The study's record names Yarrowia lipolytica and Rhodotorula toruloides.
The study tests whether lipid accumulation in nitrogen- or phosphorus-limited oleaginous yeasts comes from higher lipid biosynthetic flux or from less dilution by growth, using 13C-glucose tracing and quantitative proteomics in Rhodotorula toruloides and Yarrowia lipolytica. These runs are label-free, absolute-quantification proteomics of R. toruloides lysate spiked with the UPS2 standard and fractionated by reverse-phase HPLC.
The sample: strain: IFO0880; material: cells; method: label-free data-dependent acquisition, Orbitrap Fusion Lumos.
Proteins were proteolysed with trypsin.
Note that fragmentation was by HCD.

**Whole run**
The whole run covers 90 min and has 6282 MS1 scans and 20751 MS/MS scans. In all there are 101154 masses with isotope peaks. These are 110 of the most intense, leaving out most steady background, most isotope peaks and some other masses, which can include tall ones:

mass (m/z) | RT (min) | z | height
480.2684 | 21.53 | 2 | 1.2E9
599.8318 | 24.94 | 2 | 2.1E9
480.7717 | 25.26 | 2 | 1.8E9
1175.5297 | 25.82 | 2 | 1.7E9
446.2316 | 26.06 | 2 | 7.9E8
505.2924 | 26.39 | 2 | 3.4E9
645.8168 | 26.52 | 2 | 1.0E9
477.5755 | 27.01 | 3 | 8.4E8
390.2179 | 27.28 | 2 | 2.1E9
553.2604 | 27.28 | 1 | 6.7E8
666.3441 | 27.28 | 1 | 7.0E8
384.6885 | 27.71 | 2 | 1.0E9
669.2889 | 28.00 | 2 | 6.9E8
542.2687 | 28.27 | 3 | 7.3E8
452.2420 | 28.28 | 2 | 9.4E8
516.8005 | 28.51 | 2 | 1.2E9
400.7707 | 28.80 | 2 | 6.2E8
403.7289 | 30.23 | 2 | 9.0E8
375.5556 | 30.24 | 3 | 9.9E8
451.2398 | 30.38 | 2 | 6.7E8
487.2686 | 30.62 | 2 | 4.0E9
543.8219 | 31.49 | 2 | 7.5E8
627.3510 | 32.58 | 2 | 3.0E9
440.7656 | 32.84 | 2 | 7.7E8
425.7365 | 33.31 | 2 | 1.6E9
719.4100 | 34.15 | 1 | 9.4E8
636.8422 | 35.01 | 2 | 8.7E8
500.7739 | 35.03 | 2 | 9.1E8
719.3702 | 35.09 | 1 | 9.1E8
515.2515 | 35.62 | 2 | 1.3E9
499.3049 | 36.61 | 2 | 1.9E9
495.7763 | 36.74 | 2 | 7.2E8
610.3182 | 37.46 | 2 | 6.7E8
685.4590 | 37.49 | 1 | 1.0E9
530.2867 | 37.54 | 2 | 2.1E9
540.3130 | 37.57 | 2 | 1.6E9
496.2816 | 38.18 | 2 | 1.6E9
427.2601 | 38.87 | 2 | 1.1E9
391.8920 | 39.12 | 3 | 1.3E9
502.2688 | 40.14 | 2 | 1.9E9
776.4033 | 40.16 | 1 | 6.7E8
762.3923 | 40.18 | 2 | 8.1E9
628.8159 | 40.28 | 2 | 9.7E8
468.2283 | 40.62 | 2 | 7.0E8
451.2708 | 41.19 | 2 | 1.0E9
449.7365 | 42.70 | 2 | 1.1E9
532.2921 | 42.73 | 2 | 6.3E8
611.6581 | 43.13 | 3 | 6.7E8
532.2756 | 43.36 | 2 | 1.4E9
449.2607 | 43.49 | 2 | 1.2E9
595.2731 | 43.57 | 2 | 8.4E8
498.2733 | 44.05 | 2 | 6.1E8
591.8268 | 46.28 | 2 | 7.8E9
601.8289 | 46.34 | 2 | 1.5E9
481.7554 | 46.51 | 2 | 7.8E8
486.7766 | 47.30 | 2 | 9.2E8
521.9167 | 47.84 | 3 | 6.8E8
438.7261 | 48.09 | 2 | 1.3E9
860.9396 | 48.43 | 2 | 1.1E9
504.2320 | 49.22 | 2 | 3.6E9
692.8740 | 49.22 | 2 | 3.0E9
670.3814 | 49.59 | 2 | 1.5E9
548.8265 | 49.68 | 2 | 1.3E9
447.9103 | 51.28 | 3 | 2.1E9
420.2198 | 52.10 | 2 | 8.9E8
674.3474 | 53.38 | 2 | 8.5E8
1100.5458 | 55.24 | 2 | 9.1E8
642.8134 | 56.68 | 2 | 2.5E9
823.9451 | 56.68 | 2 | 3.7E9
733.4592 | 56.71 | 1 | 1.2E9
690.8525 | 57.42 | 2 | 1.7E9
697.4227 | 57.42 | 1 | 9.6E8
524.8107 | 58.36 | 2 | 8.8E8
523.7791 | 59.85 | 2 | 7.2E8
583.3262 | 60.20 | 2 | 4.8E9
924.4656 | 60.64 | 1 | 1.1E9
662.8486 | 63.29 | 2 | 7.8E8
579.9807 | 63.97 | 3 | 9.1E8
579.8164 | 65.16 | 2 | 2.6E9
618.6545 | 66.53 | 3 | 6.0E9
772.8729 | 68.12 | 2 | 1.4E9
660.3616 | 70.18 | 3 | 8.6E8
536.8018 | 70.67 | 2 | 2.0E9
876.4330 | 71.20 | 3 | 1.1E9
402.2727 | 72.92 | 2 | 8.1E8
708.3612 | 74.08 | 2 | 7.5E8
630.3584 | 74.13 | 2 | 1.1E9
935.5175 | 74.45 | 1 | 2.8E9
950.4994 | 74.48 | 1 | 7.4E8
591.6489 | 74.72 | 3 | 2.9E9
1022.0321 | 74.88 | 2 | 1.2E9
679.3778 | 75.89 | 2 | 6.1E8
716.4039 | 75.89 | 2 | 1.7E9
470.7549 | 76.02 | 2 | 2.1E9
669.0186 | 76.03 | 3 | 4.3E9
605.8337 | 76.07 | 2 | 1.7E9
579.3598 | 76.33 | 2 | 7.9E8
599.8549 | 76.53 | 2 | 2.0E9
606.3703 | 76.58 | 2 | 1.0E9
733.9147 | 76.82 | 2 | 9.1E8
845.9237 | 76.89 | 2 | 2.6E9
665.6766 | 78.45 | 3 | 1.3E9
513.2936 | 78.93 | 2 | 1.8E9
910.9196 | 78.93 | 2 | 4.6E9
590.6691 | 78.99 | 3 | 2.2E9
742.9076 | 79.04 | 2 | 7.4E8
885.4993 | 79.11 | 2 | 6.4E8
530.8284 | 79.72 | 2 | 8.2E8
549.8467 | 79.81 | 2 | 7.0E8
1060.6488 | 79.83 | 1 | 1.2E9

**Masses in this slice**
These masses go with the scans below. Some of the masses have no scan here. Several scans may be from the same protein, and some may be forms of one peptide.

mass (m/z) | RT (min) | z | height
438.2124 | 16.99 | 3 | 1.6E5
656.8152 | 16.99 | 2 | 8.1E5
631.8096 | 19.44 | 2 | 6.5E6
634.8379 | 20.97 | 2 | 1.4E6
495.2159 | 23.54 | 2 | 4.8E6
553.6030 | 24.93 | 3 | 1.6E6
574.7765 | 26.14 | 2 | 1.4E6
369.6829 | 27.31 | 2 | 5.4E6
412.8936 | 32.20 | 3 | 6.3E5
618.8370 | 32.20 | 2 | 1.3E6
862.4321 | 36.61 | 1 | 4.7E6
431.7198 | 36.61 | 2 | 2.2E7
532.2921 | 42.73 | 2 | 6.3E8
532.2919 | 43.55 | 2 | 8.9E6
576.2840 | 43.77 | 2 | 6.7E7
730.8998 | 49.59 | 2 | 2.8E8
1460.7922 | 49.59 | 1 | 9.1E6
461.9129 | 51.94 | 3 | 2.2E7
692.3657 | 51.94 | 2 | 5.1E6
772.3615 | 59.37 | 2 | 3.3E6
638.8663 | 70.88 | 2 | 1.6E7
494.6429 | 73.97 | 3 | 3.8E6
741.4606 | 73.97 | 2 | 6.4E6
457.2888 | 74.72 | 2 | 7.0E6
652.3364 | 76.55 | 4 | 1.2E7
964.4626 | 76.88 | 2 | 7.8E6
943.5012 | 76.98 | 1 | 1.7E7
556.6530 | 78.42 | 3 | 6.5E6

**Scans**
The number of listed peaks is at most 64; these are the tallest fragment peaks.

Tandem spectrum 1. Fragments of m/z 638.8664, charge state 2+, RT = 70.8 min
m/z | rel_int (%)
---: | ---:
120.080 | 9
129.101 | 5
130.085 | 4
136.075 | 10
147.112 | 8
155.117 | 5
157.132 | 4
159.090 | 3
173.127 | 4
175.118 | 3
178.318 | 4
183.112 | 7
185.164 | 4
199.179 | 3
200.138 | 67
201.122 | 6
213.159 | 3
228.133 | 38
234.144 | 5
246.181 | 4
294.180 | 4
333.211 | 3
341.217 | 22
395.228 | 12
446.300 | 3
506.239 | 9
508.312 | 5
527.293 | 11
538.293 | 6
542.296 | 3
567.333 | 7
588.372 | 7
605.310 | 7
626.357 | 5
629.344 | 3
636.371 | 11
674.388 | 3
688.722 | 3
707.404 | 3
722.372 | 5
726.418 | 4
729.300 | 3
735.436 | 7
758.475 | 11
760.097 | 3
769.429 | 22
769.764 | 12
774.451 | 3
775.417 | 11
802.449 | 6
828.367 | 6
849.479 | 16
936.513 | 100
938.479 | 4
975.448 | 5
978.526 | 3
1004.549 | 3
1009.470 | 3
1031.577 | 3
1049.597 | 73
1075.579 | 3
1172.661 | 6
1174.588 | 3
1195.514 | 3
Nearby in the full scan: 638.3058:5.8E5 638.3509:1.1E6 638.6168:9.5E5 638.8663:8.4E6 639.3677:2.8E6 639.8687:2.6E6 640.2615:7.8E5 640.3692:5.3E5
First choice: NLISNVQITFK 99%
What each peak is: 147.112 is y1, 294.180 is y2, 395.228 is y3, 508.312 is y4, 636.371 is y5, 735.436 is y6, 849.479 is y7, 936.513 is y8, 1049.597 is y9, 228.133 is b2, 341.217 is b3, 542.296 is b5, 769.429 is b7, 129.101 is y1-H2O, 130.085 is y1-NH3, 1031.577 is y9-H2O, 200.138 is a2, 173.127 is internal-IS-CO, 183.112 is internal-IS-H2O, 201.122 is internal-IS, 120.080 is immonium F

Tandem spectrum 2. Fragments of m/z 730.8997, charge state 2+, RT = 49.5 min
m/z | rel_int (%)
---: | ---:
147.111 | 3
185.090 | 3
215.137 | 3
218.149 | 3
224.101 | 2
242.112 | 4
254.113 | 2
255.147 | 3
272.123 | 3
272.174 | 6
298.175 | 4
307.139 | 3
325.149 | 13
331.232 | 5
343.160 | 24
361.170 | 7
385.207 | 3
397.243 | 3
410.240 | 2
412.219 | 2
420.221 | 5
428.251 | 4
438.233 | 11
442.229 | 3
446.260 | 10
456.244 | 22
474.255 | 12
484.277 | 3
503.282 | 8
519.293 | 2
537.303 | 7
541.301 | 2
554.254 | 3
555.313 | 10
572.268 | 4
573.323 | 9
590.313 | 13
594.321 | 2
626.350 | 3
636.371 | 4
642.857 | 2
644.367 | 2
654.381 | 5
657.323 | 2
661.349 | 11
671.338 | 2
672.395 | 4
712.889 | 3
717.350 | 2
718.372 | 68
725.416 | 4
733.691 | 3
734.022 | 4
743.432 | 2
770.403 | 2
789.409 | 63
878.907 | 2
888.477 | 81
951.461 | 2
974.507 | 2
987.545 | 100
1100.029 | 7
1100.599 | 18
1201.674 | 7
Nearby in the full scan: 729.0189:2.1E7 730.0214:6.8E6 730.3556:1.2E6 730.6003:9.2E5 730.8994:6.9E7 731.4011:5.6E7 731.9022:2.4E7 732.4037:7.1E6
First choice: ASTTIVVAGASGDLAK 99%
What each peak is: 147.111 is y1, 218.149 is y2, 331.232 is y3, 446.260 is y4, 503.282 is y5, 590.313 is y6, 661.349 is y7, 718.372 is y8, 789.409 is y9, 888.477 is y10, 987.545 is y11, 1201.674 is y13, 361.170 is b4, 474.255 is b5, 573.323 is b6, 672.395 is b7, 743.432 is b8, 428.251 is y4-H2O, 642.857 is y14-H2O++, 242.112 is b3-H2O, 343.160 is b4-H2O, 456.244 is b5-H2O, 555.313 is b6-H2O, 654.381 is b7-H2O, 725.416 is b8-H2O, 215.137 is internal-TI

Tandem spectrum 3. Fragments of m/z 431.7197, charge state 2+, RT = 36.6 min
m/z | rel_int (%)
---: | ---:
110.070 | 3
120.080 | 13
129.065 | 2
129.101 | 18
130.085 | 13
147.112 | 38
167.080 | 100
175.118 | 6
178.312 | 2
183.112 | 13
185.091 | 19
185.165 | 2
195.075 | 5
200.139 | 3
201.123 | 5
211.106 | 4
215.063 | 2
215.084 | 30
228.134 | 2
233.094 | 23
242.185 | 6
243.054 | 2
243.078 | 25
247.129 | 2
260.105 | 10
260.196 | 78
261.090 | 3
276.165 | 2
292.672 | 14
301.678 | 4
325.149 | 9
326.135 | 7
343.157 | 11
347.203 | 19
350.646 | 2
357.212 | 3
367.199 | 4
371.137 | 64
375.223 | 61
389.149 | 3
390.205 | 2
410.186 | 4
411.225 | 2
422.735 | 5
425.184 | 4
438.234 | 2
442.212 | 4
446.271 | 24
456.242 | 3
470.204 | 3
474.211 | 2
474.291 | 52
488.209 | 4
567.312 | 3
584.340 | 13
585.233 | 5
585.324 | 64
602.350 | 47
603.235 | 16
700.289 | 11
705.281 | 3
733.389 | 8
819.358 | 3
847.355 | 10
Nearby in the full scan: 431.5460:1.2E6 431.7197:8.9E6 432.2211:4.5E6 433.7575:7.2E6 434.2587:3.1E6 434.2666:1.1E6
First choice: EMQVDLK 99%
What each peak is: 147.112 is y1, 260.196 is y2, 375.223 is y3, 474.291 is y4, 602.350 is y5, 301.678 is y5++, 733.389 is y6, 367.199 is y6++, 261.090 is b2, 389.149 is b3, 488.209 is b4, 603.235 is b5, 129.101 is y1-H2O, 130.085 is y1-NH3, 242.185 is y2-H2O, 357.212 is y3-H2O, 584.340 is y5-H2O, 585.324 is y5-NH3, 292.672 is y5-H2O++, 243.078 is b2-H2O, 371.137 is b3-H2O, 470.204 is b4-H2O, 585.233 is b5-H2O, 233.094 is a2, 200.139 is internal-QV-CO, 228.134 is internal-QV, 260.105 is internal-MQ, 456.242 is internal-QVDL

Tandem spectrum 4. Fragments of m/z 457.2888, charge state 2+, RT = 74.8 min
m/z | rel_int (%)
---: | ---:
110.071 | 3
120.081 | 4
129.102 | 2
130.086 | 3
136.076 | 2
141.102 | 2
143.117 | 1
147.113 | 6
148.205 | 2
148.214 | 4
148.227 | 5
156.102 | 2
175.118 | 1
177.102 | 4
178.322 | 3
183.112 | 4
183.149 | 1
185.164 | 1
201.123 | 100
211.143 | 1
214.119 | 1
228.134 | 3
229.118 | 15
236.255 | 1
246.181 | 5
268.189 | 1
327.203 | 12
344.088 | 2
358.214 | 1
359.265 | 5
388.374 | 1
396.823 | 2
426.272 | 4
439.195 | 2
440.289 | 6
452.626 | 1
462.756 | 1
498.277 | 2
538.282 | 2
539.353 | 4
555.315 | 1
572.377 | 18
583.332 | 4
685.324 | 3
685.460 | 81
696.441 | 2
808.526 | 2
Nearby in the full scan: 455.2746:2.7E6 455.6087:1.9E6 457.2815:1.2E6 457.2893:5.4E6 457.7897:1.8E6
First choice: DILNVLVK 75%
What each peak is: 147.113 is y1, 246.181 is y2, 359.265 is y3, 572.377 is y5, 685.460 is y6, 229.118 is b2, 555.315 is b5, 129.102 is y1-H2O, 130.086 is y1-NH3, 538.282 is b5-NH3, 201.123 is a2, 214.119 is internal-NV, 228.134 is internal-LN, 327.203 is internal-LNV, 426.272 is internal-NVLV, 440.289 is internal-ILNV

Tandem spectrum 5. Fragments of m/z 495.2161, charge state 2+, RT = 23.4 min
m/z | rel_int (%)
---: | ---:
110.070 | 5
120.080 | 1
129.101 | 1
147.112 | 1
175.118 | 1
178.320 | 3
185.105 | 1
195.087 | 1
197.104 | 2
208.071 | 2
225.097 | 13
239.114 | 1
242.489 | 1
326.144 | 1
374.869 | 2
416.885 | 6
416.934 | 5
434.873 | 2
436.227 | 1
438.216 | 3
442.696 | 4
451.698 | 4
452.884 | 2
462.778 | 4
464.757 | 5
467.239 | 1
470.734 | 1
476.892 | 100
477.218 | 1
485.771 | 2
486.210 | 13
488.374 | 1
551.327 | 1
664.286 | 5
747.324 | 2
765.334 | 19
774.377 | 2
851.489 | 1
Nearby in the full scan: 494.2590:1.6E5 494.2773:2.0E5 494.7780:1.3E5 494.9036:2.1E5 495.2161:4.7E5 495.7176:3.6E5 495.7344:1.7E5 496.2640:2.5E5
First choice: SHTC[+125.0477]FNR 99%
What each peak is: 175.118 is y1, 436.227 is y3, 664.286 is y4, 765.334 is y5, 451.698 is y6++, 225.097 is b2, 326.144 is b3, 747.324 is y5-H2O, 442.696 is y6-H2O++, 197.104 is a2, 486.210 is p-H2O++, 110.070 is immonium H, 120.080 is immonium F

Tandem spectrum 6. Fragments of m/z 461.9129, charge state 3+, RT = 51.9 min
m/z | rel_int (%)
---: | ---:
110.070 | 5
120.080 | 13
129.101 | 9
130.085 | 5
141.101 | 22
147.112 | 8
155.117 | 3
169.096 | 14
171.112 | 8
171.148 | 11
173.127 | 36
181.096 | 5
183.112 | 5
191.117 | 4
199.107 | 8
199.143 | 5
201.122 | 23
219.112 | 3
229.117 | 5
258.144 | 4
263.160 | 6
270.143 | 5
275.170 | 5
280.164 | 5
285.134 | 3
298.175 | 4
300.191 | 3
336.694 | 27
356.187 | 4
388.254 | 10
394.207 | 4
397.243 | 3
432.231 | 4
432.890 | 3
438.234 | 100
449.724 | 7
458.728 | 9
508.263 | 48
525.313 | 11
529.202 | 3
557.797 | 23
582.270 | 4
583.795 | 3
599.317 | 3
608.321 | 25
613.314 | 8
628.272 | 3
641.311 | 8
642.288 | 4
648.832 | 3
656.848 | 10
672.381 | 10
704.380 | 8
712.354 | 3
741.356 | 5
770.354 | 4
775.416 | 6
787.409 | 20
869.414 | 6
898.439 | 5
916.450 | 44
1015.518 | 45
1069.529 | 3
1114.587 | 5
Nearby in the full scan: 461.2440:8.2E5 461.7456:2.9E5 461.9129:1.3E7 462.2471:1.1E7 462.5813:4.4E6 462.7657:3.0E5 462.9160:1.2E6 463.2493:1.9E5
First choice: APTVVEDFHLQK 99%
What each peak is: 147.112 is y1, 275.170 is y2, 388.254 is y3, 525.313 is y4, 263.160 is y4++, 672.381 is y5, 336.694 is y5++, 787.409 is y6, 394.207 is y6++, 916.450 is y7, 458.728 is y7++, 1015.518 is y8, 508.263 is y8++, 1114.587 is y9, 557.797 is y9++, 608.321 is y10++, 656.848 is y11++, 438.234 is y11+++, 169.096 is b2, 270.143 is b3, 712.354 is b7, 129.101 is y1-H2O, 130.085 is y1-NH3, 258.144 is y2-NH3, 898.439 is y7-H2O, 449.724 is y7-H2O++, 599.317 is y10-H2O++, 141.101 is a2, 171.112 is internal-PT-CO, 171.148 is internal-VV-CO, 173.127 is internal-TV-CO, 181.096 is internal-PT-H2O, 183.112 is internal-TV-H2O, 199.107 is internal-PT, 199.143 is internal-VV, 201.122 is internal-TV, 229.117 is internal-VE, 280.164 is internal-PTV-H2O, 285.134 is internal-FH, 298.175 is internal-PTV, 300.191 is internal-TVV, 397.243 is internal-PTVV, 529.202 is internal-EDFH, 641.311 is internal-PTVVED, 110.070 is immonium H, 120.080 is immonium F

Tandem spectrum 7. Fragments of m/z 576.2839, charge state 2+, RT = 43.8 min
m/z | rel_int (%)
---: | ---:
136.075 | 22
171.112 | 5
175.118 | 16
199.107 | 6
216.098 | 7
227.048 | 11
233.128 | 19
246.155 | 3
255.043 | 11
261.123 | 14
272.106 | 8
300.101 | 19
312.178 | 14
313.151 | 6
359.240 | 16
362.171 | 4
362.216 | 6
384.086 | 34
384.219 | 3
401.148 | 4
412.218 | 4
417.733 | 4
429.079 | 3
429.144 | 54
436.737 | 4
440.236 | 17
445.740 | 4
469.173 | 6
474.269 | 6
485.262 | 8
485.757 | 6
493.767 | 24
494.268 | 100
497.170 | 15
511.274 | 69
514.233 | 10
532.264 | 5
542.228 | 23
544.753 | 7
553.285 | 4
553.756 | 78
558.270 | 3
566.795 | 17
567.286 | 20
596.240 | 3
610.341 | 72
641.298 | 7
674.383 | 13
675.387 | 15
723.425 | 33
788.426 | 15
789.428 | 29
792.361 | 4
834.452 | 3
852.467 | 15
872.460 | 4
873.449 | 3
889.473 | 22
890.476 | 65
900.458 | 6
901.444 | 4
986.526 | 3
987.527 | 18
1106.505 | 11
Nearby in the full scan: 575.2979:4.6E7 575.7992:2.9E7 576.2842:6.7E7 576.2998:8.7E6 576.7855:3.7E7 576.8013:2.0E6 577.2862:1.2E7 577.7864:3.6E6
First choice: C[+125.0477]AEIVAQHR 99%
What each peak is: 175.118 is y1, 312.178 is y2, 440.236 is y3, 511.274 is y4, 610.341 is y5, 723.425 is y6, 362.216 is y6++, 852.467 is y7, 300.101 is b2, 429.144 is b3, 542.228 is b4, 641.298 is b5, 834.452 is y7-H2O, 417.733 is y7-H2O++, 272.106 is a2, 401.148 is a3, 514.233 is a4
Another precursor seems to contribute: YPTNVTDIAR, charge 2, m/z 575.30; its peaks: 246.155 is y2, 261.123 is b2, 359.240 is y3, 362.171 is b3, 474.269 is y4, 674.383 is y6, 788.426 is y7, 889.473 is y8, 986.526 is y9

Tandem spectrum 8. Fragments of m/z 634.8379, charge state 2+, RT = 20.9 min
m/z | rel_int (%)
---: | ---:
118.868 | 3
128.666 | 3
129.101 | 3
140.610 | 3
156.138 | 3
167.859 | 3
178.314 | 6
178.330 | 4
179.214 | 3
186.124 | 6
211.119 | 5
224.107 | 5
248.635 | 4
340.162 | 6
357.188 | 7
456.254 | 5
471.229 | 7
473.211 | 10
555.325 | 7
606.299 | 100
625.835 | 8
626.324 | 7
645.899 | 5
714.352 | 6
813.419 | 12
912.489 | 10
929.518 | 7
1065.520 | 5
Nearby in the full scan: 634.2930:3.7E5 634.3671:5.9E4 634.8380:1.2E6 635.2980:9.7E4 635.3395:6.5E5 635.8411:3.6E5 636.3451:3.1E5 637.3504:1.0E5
First choice: RSNDQLVVH[+15.9949]GK 40%
What each peak is: 357.188 is y3, 456.254 is y4, 555.325 is y5, 473.211 is b4, 714.352 is b6, 813.419 is b7, 912.489 is b8, 129.101 is y1-H2O, 186.124 is y2-H2O, 340.162 is y3-NH3, 625.835 is p-H2O++, 626.324 is p-NH3++

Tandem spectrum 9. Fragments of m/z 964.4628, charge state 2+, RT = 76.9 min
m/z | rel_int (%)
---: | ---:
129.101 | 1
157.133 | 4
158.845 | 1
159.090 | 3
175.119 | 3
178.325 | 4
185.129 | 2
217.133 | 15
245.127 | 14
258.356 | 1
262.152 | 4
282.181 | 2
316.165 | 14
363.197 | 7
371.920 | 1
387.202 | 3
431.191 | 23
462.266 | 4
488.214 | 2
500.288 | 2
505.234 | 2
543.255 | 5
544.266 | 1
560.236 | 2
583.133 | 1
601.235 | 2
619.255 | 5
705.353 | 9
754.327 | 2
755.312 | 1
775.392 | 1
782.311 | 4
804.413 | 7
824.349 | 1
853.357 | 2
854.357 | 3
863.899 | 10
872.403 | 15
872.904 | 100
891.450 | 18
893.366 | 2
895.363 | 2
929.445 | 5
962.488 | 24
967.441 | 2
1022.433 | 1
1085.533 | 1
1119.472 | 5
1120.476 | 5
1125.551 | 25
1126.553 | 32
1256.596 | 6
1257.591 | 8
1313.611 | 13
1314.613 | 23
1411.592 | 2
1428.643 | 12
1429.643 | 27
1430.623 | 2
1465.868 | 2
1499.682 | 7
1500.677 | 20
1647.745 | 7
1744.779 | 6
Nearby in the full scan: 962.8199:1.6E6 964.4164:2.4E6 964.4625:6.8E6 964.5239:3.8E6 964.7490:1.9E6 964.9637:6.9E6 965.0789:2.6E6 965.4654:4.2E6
First choice: ALPFADGMYASVNEVTSR 99%
What each peak is: 175.119 is y1, 262.152 is y2, 363.197 is y3, 462.266 is y4, 705.353 is y6, 804.413 is y7, 891.450 is y8, 962.488 is y9, 1125.551 is y10, 1256.596 is y11, 1313.611 is y12, 1428.643 is y13, 1499.682 is y14, 872.403 is y16++, 185.129 is b2, 282.181 is b3, 500.288 is b5, 245.127 is y2-NH3, 863.899 is y16-NH3++, 157.133 is a2, 316.165 is internal-PFA, 431.191 is internal-PFAD, 488.214 is internal-PFADG, 619.255 is internal-PFADGM, 1126.553 is y10 iso1, 1257.591 is y11 iso1

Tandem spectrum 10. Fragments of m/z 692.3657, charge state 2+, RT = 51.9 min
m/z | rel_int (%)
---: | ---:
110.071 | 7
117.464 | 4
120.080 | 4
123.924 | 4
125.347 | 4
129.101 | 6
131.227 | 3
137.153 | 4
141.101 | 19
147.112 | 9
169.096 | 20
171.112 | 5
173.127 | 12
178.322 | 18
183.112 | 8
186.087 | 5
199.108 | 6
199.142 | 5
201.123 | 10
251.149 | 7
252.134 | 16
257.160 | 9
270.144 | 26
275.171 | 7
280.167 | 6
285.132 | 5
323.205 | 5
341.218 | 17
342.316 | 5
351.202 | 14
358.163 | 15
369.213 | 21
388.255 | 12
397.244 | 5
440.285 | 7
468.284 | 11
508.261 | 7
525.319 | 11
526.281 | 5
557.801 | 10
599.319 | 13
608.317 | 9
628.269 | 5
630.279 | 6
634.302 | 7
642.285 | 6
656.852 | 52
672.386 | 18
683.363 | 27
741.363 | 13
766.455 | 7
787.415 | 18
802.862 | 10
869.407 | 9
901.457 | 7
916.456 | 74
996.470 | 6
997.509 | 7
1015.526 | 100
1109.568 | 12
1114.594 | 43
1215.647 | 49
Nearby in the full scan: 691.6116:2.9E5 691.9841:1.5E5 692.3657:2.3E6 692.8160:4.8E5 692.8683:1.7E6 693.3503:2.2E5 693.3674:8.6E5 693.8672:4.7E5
The same neutral mass as scan 6, in a different charge state and at about the same time. Recurring here: scan 6's y6, y7, y8, y8++, y9, y9++, y10++ and y11++.
First choice: APTVVEDFHLQK 99%
What each peak is: 147.112 is y1, 275.171 is y2, 388.255 is y3, 525.319 is y4, 672.386 is y5, 787.415 is y6, 916.456 is y7, 1015.526 is y8, 508.261 is y8++, 1114.594 is y9, 557.801 is y9++, 1215.647 is y10, 608.317 is y10++, 656.852 is y11++, 169.096 is b2, 270.144 is b3, 369.213 is b4, 468.284 is b5, 996.470 is b9, 1109.568 is b10, 129.101 is y1-H2O, 257.160 is y2-H2O, 997.509 is y8-H2O, 599.319 is y10-H2O++, 252.134 is b3-H2O, 351.202 is b4-H2O, 141.101 is a2, 341.218 is a4, 440.285 is a5, 683.363 is p-H2O++, 171.112 is internal-PT-CO, 173.127 is internal-TV-CO, 183.112 is internal-TV-H2O, 199.108 is internal-PT, 201.123 is internal-TV, 251.149 is internal-HL, 397.244 is internal-PTVV, 526.281 is internal-FHLQ, 110.071 is immonium H, 120.080 is immonium F

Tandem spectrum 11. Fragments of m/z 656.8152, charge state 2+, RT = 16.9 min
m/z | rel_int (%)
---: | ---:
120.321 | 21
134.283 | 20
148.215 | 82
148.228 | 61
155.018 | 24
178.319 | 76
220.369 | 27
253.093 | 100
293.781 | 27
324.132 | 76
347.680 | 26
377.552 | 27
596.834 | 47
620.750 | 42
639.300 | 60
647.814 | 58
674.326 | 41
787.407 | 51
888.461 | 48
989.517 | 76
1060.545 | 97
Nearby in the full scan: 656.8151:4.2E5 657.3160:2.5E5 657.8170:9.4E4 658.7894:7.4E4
First choice: DHATTLSNPNSR 90%
What each peak is: 674.326 is y6, 787.407 is y7, 888.461 is y8, 989.517 is y9, 1060.545 is y10, 253.093 is b2, 324.132 is b3, 639.300 is b6, 647.814 is p-H2O++

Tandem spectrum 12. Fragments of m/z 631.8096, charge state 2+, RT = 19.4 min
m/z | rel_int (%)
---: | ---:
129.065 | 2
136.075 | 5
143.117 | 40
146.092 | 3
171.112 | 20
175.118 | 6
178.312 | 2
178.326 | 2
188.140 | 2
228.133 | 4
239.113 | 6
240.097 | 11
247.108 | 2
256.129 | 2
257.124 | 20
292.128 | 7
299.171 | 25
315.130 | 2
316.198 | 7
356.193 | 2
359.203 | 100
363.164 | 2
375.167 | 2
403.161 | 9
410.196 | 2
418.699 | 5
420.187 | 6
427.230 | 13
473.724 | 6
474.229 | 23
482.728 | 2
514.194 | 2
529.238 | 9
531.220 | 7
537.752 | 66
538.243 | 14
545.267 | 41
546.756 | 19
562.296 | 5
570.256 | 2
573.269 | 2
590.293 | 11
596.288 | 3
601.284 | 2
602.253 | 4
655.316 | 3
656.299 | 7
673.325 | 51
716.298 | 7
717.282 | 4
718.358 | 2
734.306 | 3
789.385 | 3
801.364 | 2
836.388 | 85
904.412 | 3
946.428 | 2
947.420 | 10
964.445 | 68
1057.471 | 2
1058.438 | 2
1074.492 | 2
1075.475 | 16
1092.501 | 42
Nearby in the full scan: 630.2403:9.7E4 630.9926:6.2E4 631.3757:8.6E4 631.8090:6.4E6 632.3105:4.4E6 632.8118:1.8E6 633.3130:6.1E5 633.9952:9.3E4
First choice: AVQQYQADPSR 99%
What each peak is: 175.118 is y1, 359.203 is y3, 474.229 is y4, 545.267 is y5, 673.325 is y6, 836.388 is y7, 418.699 is y7++, 964.445 is y8, 482.728 is y8++, 1092.501 is y9, 546.756 is y9++, 596.288 is y10++, 171.112 is b2, 299.171 is b3, 427.230 is b4, 590.293 is b5, 718.358 is b6, 789.385 is b7, 904.412 is b8, 655.316 is y6-H2O, 656.299 is y6-NH3, 946.428 is y8-H2O, 947.420 is y8-NH3, 473.724 is y8-H2O++, 1074.492 is y9-H2O, 1075.475 is y9-NH3, 537.752 is y9-H2O++, 538.243 is y9-NH3++, 573.269 is b5-NH3, 143.117 is a2, 562.296 is a5, 228.133 is internal-VQ, 257.124 is internal-QQ, 292.128 is internal-QY, 315.130 is internal-QAD, 356.193 is internal-VQQ, 363.164 is internal-YQA, 420.187 is internal-QQY, 136.075 is immonium Y

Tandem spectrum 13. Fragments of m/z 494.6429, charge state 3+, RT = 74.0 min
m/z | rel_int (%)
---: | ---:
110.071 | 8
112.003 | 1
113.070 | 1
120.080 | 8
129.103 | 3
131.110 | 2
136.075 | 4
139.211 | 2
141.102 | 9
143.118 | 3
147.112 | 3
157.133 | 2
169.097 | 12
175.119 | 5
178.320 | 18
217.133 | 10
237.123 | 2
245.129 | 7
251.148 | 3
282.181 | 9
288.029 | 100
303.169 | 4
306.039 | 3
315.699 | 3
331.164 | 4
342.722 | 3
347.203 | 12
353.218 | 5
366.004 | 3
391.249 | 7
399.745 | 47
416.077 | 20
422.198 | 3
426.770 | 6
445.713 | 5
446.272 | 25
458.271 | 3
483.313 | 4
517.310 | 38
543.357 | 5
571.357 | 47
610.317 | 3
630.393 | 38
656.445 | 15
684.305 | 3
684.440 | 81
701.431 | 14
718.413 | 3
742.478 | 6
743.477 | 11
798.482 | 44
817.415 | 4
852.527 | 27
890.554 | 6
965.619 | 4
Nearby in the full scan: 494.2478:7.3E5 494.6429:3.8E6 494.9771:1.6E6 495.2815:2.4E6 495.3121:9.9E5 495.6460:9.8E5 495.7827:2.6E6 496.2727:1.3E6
First choice: RLTSLLPALAVATR 99%
What each peak is: 175.119 is y1, 347.203 is y3, 446.272 is y4, 517.310 is y5, 630.393 is y6, 315.699 is y6++, 701.431 is y7, 798.482 is y8, 399.745 is y8++, 458.271 is b4, 571.357 is b5, 684.440 is b6, 342.722 is b6++, 391.249 is b7++, 852.527 is b8, 426.770 is b8++, 965.619 is b9, 483.313 is b9++, 543.357 is a5, 656.445 is a6, 141.102 is internal-PA-CO, 169.097 is internal-PA, 282.181 is internal-LPA, 353.218 is internal-PALA

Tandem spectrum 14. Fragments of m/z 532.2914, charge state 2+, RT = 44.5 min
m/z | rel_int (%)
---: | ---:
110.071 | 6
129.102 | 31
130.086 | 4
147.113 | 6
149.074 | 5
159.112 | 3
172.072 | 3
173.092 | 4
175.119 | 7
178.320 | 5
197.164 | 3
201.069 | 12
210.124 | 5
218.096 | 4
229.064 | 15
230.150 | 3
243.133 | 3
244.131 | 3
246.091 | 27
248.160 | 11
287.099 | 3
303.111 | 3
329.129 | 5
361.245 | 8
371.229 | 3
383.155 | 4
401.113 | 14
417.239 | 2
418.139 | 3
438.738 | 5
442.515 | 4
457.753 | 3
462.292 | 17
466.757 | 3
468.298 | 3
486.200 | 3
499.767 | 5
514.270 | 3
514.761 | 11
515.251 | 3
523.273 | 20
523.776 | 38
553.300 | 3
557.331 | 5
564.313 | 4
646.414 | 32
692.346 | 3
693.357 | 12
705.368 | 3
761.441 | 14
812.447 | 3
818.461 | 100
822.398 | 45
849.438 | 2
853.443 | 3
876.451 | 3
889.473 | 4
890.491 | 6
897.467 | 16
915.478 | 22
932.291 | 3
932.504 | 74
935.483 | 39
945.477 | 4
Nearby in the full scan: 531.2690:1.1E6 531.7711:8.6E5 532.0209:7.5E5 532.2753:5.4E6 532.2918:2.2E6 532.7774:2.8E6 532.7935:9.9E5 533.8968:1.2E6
First choice: KLEEFLER 99%
What each peak is: 175.119 is y1, 564.313 is y4, 693.357 is y5, 822.398 is y6, 935.483 is y7, 371.229 is b3, 889.473 is b7, 523.776 is p-NH3++
Another precursor seems to contribute: MNGDLATLTK, charge 2, m/z 532.28; its peaks: 147.113 is y1, 246.091 is b2, 248.160 is y2, 303.111 is b3, 361.245 is y3, 418.139 is b4, 462.292 is y4, 646.414 is y6, 761.441 is y7, 818.461 is y8, 932.504 is y9

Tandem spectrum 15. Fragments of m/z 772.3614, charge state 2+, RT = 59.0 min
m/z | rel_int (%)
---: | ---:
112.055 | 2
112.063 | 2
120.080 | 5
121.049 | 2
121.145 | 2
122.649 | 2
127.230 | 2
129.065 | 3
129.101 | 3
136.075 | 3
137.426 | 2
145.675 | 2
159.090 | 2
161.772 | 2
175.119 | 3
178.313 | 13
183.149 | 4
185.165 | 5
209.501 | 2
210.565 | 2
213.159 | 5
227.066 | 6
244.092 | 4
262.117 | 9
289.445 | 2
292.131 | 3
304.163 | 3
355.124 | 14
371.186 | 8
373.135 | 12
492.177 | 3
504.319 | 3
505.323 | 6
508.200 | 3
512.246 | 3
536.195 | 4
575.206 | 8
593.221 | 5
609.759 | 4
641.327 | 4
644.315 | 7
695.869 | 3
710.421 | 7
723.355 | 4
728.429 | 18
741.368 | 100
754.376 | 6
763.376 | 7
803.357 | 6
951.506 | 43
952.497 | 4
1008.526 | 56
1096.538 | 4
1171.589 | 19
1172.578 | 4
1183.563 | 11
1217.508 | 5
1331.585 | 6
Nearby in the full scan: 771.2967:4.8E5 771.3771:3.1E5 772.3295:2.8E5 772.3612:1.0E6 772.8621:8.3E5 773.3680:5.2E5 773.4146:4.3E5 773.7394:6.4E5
First choice: EDQYGPLPPGWER 99%
What each peak is: 175.119 is y1, 304.163 is y2, 644.315 is y5, 741.368 is y6, 371.186 is y6++, 951.506 is y8, 1008.526 is y9, 1171.589 is y10, 373.135 is b3, 536.195 is b4, 593.221 is b5, 803.357 is b7, 723.355 is y6-H2O, 641.327 is y11-H2O++, 227.066 is b2-H2O, 355.124 is b3-H2O, 575.206 is b5-H2O, 508.200 is a4, 244.092 is internal-DQ, 292.131 is internal-QY, 136.075 is immonium Y, 159.090 is immonium W

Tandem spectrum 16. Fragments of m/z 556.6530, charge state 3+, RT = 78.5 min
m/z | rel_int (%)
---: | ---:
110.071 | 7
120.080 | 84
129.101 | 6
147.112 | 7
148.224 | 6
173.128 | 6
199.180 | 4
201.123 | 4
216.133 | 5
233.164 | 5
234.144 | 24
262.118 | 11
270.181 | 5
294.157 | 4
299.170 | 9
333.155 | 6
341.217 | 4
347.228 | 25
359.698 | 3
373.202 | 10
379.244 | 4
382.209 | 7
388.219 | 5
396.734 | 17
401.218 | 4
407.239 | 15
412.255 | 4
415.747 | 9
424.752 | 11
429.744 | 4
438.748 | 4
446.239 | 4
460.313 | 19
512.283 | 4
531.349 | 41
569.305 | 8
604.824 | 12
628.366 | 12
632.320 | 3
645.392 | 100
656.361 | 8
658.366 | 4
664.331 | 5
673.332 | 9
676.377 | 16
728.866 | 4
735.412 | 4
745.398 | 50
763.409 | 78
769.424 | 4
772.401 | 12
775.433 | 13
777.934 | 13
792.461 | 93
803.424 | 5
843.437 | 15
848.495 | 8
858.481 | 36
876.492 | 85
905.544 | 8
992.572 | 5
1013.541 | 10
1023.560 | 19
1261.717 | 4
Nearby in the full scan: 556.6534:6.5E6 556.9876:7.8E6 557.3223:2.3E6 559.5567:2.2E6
First choice: LGVHPTASLFNALLSK 99%
What each peak is: 147.112 is y1, 234.144 is y2, 347.228 is y3, 460.313 is y4, 531.349 is y5, 645.392 is y6, 792.461 is y7, 396.734 is y7++, 905.544 is y8, 992.572 is y9, 1261.717 is y12, 777.934 is y15++, 270.181 is b3, 407.239 is b4, 676.377 is b7, 763.409 is b8, 382.209 is b8++, 876.492 is b9, 438.748 is b9++, 1023.560 is b10, 512.283 is b10++, 569.305 is b11++, 604.824 is b12++, 129.101 is y1-H2O, 216.133 is y2-H2O, 628.366 is y6-NH3, 775.433 is y7-NH3, 388.219 is y7-NH3++, 769.424 is y15-NH3++, 658.366 is b7-H2O, 745.398 is b8-H2O, 373.202 is b8-H2O++, 858.481 is b9-H2O, 429.744 is b9-H2O++, 379.244 is a4, 735.412 is a8, 848.495 is a9, 173.128 is internal-SL-CO, 201.123 is internal-SL, 262.118 is internal-FN, 294.157 is internal-GVH, 299.170 is internal-NAL, 333.155 is internal-FNA, 412.255 is internal-NALL, 446.239 is internal-LFNA, 110.071 is immonium H, 120.080 is immonium F

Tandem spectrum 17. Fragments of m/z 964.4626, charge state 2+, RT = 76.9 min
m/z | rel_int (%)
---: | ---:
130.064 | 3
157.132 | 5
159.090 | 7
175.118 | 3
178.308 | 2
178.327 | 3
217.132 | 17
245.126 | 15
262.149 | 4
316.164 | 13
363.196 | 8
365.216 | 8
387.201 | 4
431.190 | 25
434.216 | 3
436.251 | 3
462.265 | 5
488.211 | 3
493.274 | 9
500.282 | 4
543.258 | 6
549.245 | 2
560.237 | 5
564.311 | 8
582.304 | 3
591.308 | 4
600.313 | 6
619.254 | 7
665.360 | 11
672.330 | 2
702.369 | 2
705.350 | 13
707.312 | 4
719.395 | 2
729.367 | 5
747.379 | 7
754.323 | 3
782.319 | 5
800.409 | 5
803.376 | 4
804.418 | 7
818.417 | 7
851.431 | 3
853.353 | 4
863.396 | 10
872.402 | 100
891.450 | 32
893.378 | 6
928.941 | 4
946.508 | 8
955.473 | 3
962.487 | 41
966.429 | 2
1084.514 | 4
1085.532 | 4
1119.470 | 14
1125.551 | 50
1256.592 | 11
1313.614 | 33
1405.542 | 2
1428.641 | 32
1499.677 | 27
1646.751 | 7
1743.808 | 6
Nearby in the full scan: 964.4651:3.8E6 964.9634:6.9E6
Same precursor as scan 9 and at about the same time. The peaks in common include that scan's y8, y9, y10, y11, y12, y13, y14 and y16++.
First choice: ALPFADGMYASVNEVTSR 99%
What each peak is: 175.118 is y1, 262.149 is y2, 363.196 is y3, 462.265 is y4, 591.308 is y5, 705.350 is y6, 804.418 is y7, 891.450 is y8, 962.487 is y9, 1125.551 is y10, 1256.592 is y11, 1313.614 is y12, 1428.641 is y13, 1499.677 is y14, 1646.751 is y15, 1743.808 is y16, 872.402 is y16++, 928.941 is y17++, 500.282 is b5, 672.330 is b7, 803.376 is b8, 966.429 is b9, 245.126 is y2-NH3, 863.396 is y16-H2O++, 157.132 is a2, 316.164 is internal-PFA, 431.190 is internal-PFAD, 488.211 is internal-PFADG, 619.254 is internal-PFADGM

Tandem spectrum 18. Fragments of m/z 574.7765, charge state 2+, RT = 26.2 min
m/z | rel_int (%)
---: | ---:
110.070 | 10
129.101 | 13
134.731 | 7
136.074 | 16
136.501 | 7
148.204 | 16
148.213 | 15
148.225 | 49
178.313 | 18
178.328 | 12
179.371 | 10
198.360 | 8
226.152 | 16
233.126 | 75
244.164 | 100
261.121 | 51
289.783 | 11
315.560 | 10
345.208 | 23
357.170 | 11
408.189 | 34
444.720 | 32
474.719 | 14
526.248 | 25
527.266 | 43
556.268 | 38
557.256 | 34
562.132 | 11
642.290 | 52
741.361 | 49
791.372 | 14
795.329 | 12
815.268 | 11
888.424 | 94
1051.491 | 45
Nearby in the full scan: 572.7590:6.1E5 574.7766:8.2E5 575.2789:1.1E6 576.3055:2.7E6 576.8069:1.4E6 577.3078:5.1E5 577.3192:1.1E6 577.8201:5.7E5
First choice: PYFVDHNTR 99%
What each peak is: 527.266 is y4, 642.290 is y5, 741.361 is y6, 888.424 is y7, 444.720 is y7++, 1051.491 is y8, 526.248 is y8++, 261.121 is b2, 408.189 is b3, 233.126 is a2, 110.070 is immonium H, 136.074 is immonium Y

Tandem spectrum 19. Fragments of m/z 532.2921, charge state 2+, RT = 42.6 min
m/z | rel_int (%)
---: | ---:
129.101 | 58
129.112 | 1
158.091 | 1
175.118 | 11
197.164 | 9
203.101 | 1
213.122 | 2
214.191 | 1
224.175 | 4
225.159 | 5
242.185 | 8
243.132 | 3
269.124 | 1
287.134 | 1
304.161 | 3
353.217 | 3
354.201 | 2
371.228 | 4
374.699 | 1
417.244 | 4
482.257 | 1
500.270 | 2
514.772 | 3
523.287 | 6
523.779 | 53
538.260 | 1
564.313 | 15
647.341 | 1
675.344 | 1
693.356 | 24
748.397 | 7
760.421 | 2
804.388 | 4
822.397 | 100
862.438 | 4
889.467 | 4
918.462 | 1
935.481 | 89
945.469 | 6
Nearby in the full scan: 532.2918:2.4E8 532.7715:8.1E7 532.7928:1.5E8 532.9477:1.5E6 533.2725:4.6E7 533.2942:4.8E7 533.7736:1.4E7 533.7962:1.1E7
The same precursor as scan 14, but 2 min earlier. The peaks in common include scan 14's b3, b7, y1, y4, y5, y6 and y7.
First choice: KLEEFLER 99%
What each peak is: 175.118 is y1, 304.161 is y2, 417.244 is y3, 564.313 is y4, 693.356 is y5, 822.397 is y6, 935.481 is y7, 242.185 is b2, 371.228 is b3, 500.270 is b4, 647.341 is b5, 760.421 is b6, 889.467 is b7, 158.091 is y1-NH3, 287.134 is y2-NH3, 675.344 is y5-H2O, 804.388 is y6-H2O, 918.462 is y7-NH3, 224.175 is b2-H2O, 225.159 is b2-NH3, 353.217 is b3-H2O, 354.201 is b3-NH3, 482.257 is b4-H2O, 214.191 is a2, 523.287 is p-H2O++, 523.779 is p-NH3++, 243.132 is internal-LE, 129.112 is immonium R

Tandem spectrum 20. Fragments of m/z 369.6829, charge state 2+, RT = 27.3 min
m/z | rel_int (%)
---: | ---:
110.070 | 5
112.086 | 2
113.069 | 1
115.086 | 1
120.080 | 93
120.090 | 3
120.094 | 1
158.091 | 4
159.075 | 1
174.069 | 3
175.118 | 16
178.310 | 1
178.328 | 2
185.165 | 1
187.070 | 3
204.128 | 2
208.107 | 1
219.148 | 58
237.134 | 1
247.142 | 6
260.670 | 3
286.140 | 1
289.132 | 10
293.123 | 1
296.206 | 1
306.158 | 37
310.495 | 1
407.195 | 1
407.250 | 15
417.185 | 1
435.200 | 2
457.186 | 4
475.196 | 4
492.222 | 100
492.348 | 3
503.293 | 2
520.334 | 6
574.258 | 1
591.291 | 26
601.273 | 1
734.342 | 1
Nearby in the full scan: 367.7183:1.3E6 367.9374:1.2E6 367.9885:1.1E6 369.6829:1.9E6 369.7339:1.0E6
First choice: unassigned

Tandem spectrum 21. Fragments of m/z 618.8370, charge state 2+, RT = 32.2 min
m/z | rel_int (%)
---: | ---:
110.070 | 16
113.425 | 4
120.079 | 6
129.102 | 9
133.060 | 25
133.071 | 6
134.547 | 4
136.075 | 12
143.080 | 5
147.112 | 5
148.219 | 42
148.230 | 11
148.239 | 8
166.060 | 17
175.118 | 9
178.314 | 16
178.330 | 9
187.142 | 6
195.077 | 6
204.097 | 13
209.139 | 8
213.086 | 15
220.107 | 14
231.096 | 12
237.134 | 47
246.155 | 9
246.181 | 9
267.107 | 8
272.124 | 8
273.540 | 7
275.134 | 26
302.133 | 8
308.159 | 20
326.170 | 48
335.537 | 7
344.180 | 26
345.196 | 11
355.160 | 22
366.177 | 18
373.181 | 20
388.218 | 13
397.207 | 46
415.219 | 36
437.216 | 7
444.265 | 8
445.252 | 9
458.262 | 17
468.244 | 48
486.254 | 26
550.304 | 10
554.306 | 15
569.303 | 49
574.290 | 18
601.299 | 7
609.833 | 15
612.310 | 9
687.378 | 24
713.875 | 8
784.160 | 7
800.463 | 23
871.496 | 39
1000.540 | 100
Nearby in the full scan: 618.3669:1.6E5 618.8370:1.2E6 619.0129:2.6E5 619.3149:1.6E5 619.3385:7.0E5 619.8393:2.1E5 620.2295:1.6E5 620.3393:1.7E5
First choice: VHEALIEGAAAR 99%
What each peak is: 175.118 is y1, 246.155 is y2, 445.252 is y5, 574.290 is y6, 687.378 is y7, 800.463 is y8, 871.496 is y9, 1000.540 is y10, 569.303 is y11++, 237.134 is b2, 366.177 is b3, 437.216 is b4, 550.304 is b5, 209.139 is a2, 609.833 is p-H2O++, 110.070 is immonium H

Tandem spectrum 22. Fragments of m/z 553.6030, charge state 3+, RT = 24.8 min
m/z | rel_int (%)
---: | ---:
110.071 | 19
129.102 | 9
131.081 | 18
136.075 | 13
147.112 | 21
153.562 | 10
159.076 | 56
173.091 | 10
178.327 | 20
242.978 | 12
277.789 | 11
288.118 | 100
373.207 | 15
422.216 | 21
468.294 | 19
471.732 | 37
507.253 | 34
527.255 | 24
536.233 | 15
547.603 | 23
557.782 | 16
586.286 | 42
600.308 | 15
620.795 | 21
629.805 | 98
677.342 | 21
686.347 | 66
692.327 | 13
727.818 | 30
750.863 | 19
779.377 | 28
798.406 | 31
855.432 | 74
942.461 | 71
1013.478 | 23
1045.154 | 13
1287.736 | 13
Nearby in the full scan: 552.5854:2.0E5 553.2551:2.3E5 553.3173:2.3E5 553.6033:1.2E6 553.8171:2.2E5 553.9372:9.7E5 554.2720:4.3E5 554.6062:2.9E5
First choice: TGEISGTASGGDSAHALK 99%
What each peak is: 147.112 is y1, 468.294 is y4, 798.406 is y8, 855.432 is y9, 942.461 is y10, 471.732 is y10++, 507.253 is y11++, 557.782 is y12++, 586.286 is y13++, 629.805 is y14++, 686.347 is y15++, 750.863 is y16++, 779.377 is y17++, 159.076 is b2, 288.118 is b3, 129.102 is y1-H2O, 620.795 is y14-H2O++, 677.342 is y15-H2O++, 527.255 is b6-H2O, 131.081 is a2, 547.603 is p-H2O+++, 173.091 is internal-TA, 110.071 is immonium H

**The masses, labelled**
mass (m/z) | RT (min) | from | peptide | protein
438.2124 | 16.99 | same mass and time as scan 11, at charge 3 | DHATTLSNPNSR | Proteophosphoglycan 5 (A0A2T0AAE3)
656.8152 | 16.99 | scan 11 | DHATTLSNPNSR | Proteophosphoglycan 5 (A0A2T0AAE3)
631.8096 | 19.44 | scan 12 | AVQQYQADPSR | Proteophosphoglycan 5 (A0A2T0AAE3)
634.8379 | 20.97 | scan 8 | RSNDQLVVH[+15.9949]GK (only a guess) | E3 ubiquitin-protein ligase (A0A511KGY4), if the peptide is right
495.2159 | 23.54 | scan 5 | SHTC[+125.0477]FNR | E3 ubiquitin-protein ligase (A0A511KGY4)
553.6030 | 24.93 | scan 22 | TGEISGTASGGDSAHALK | Glucose-6-phosphate 1-dehydrogenase (A0A061B2U4)
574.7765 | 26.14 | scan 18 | PYFVDHNTR | E3 ubiquitin-protein ligase (A0A511KGY4)
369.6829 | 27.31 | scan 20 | no label | -
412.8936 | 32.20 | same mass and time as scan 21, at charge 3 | VHEALIEGAAAR | Proteophosphoglycan 5 (A0A2T0AAE3)
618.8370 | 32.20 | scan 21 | VHEALIEGAAAR | Proteophosphoglycan 5 (A0A2T0AAE3)
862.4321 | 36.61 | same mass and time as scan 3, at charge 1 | EMQVDLK | Glucose-6-phosphate 1-dehydrogenase (A0A061B2U4)
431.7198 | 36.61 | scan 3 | EMQVDLK | Glucose-6-phosphate 1-dehydrogenase (A0A061B2U4)
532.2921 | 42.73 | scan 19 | KLEEFLER | Glucose-6-phosphate 1-dehydrogenase (A0A061B2U4)
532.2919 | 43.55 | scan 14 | KLEEFLER | Glucose-6-phosphate 1-dehydrogenase (A0A061B2U4)
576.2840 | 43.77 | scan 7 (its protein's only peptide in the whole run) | C[+125.0477]AEIVAQHR | BY PROTMAP: gi|472587456|gb|EMS24952.1| cytochrome c oxidase copper chaperone [Rhodosporidium toruloides NP11] gi|647398504|emb|CDR42520.1| RHTO0S07e00342g1_1 [Rhodosporidium toruloides] (A0A0K3CJY1) (rests on one peptide)
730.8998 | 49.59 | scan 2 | ASTTIVVAGASGDLAK | Glucose-6-phosphate 1-dehydrogenase (A0A061B2U4)
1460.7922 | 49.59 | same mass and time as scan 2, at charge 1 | ASTTIVVAGASGDLAK | Glucose-6-phosphate 1-dehydrogenase (A0A061B2U4)
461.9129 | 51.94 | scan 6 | APTVVEDFHLQK | Peroxisomal ATPase PEX1 (A0A0K3CP52)
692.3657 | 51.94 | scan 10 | APTVVEDFHLQK | Peroxisomal ATPase PEX1 (A0A0K3CP52)
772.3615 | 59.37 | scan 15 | EDQYGPLPPGWER | E3 ubiquitin-protein ligase (A0A511KGY4)
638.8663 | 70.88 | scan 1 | NLISNVQITFK | Glucose-6-phosphate 1-dehydrogenase (A0A061B2U4)
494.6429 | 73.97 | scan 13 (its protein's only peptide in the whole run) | RLTSLLPALAVATR | TATA-binding protein-associated factor mot1 (A0A2T0AIX6) (rests on one peptide)
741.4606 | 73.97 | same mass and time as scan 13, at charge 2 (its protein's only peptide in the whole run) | RLTSLLPALAVATR | TATA-binding protein-associated factor mot1 (A0A2T0AIX6) (rests on one peptide)
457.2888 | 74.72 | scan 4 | DILNVLVK (uncertain) | Peroxisomal ATPase PEX1 (A0A0K3CP52), if the peptide is right
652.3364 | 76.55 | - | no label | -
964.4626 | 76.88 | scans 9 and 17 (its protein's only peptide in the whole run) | ALPFADGMYASVNEVTSR | Glycosyl transferase family 64 domain-domain containing protein (A0A2S9ZYH9) (rests on one peptide)
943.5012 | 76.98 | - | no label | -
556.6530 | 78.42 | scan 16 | LGVHPTASLFNALLSK | Proteophosphoglycan 5 (A0A2T0AAE3)

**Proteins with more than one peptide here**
- Scans 1, 2, 3, 14, 19 and 22: 5 peptides of Glucose-6-phosphate 1-dehydrogenase (RHTO0S_09e01750g, A0A061B2U4). These scans cover residues 12-45, 98-105, 188-194 and 234-244 of its 517 residues.
- Scans 5, 15 and 18: 3 peptides of E3 ubiquitin-protein ligase (Rt10032_c08g3629, A0A511KGY4). These scans cover residues 231-243, 357-365 and 792-798 of its 827 residues. Scan 8 may belong here too.
- Scans 11, 12, 16 and 21: 4 peptides of Proteophosphoglycan 5 (AAT19DRAFT_13999, A0A2T0AAE3). These scans cover residues 205-215, 349-360, 949-964 and 1129-1140 of its 1388 residues.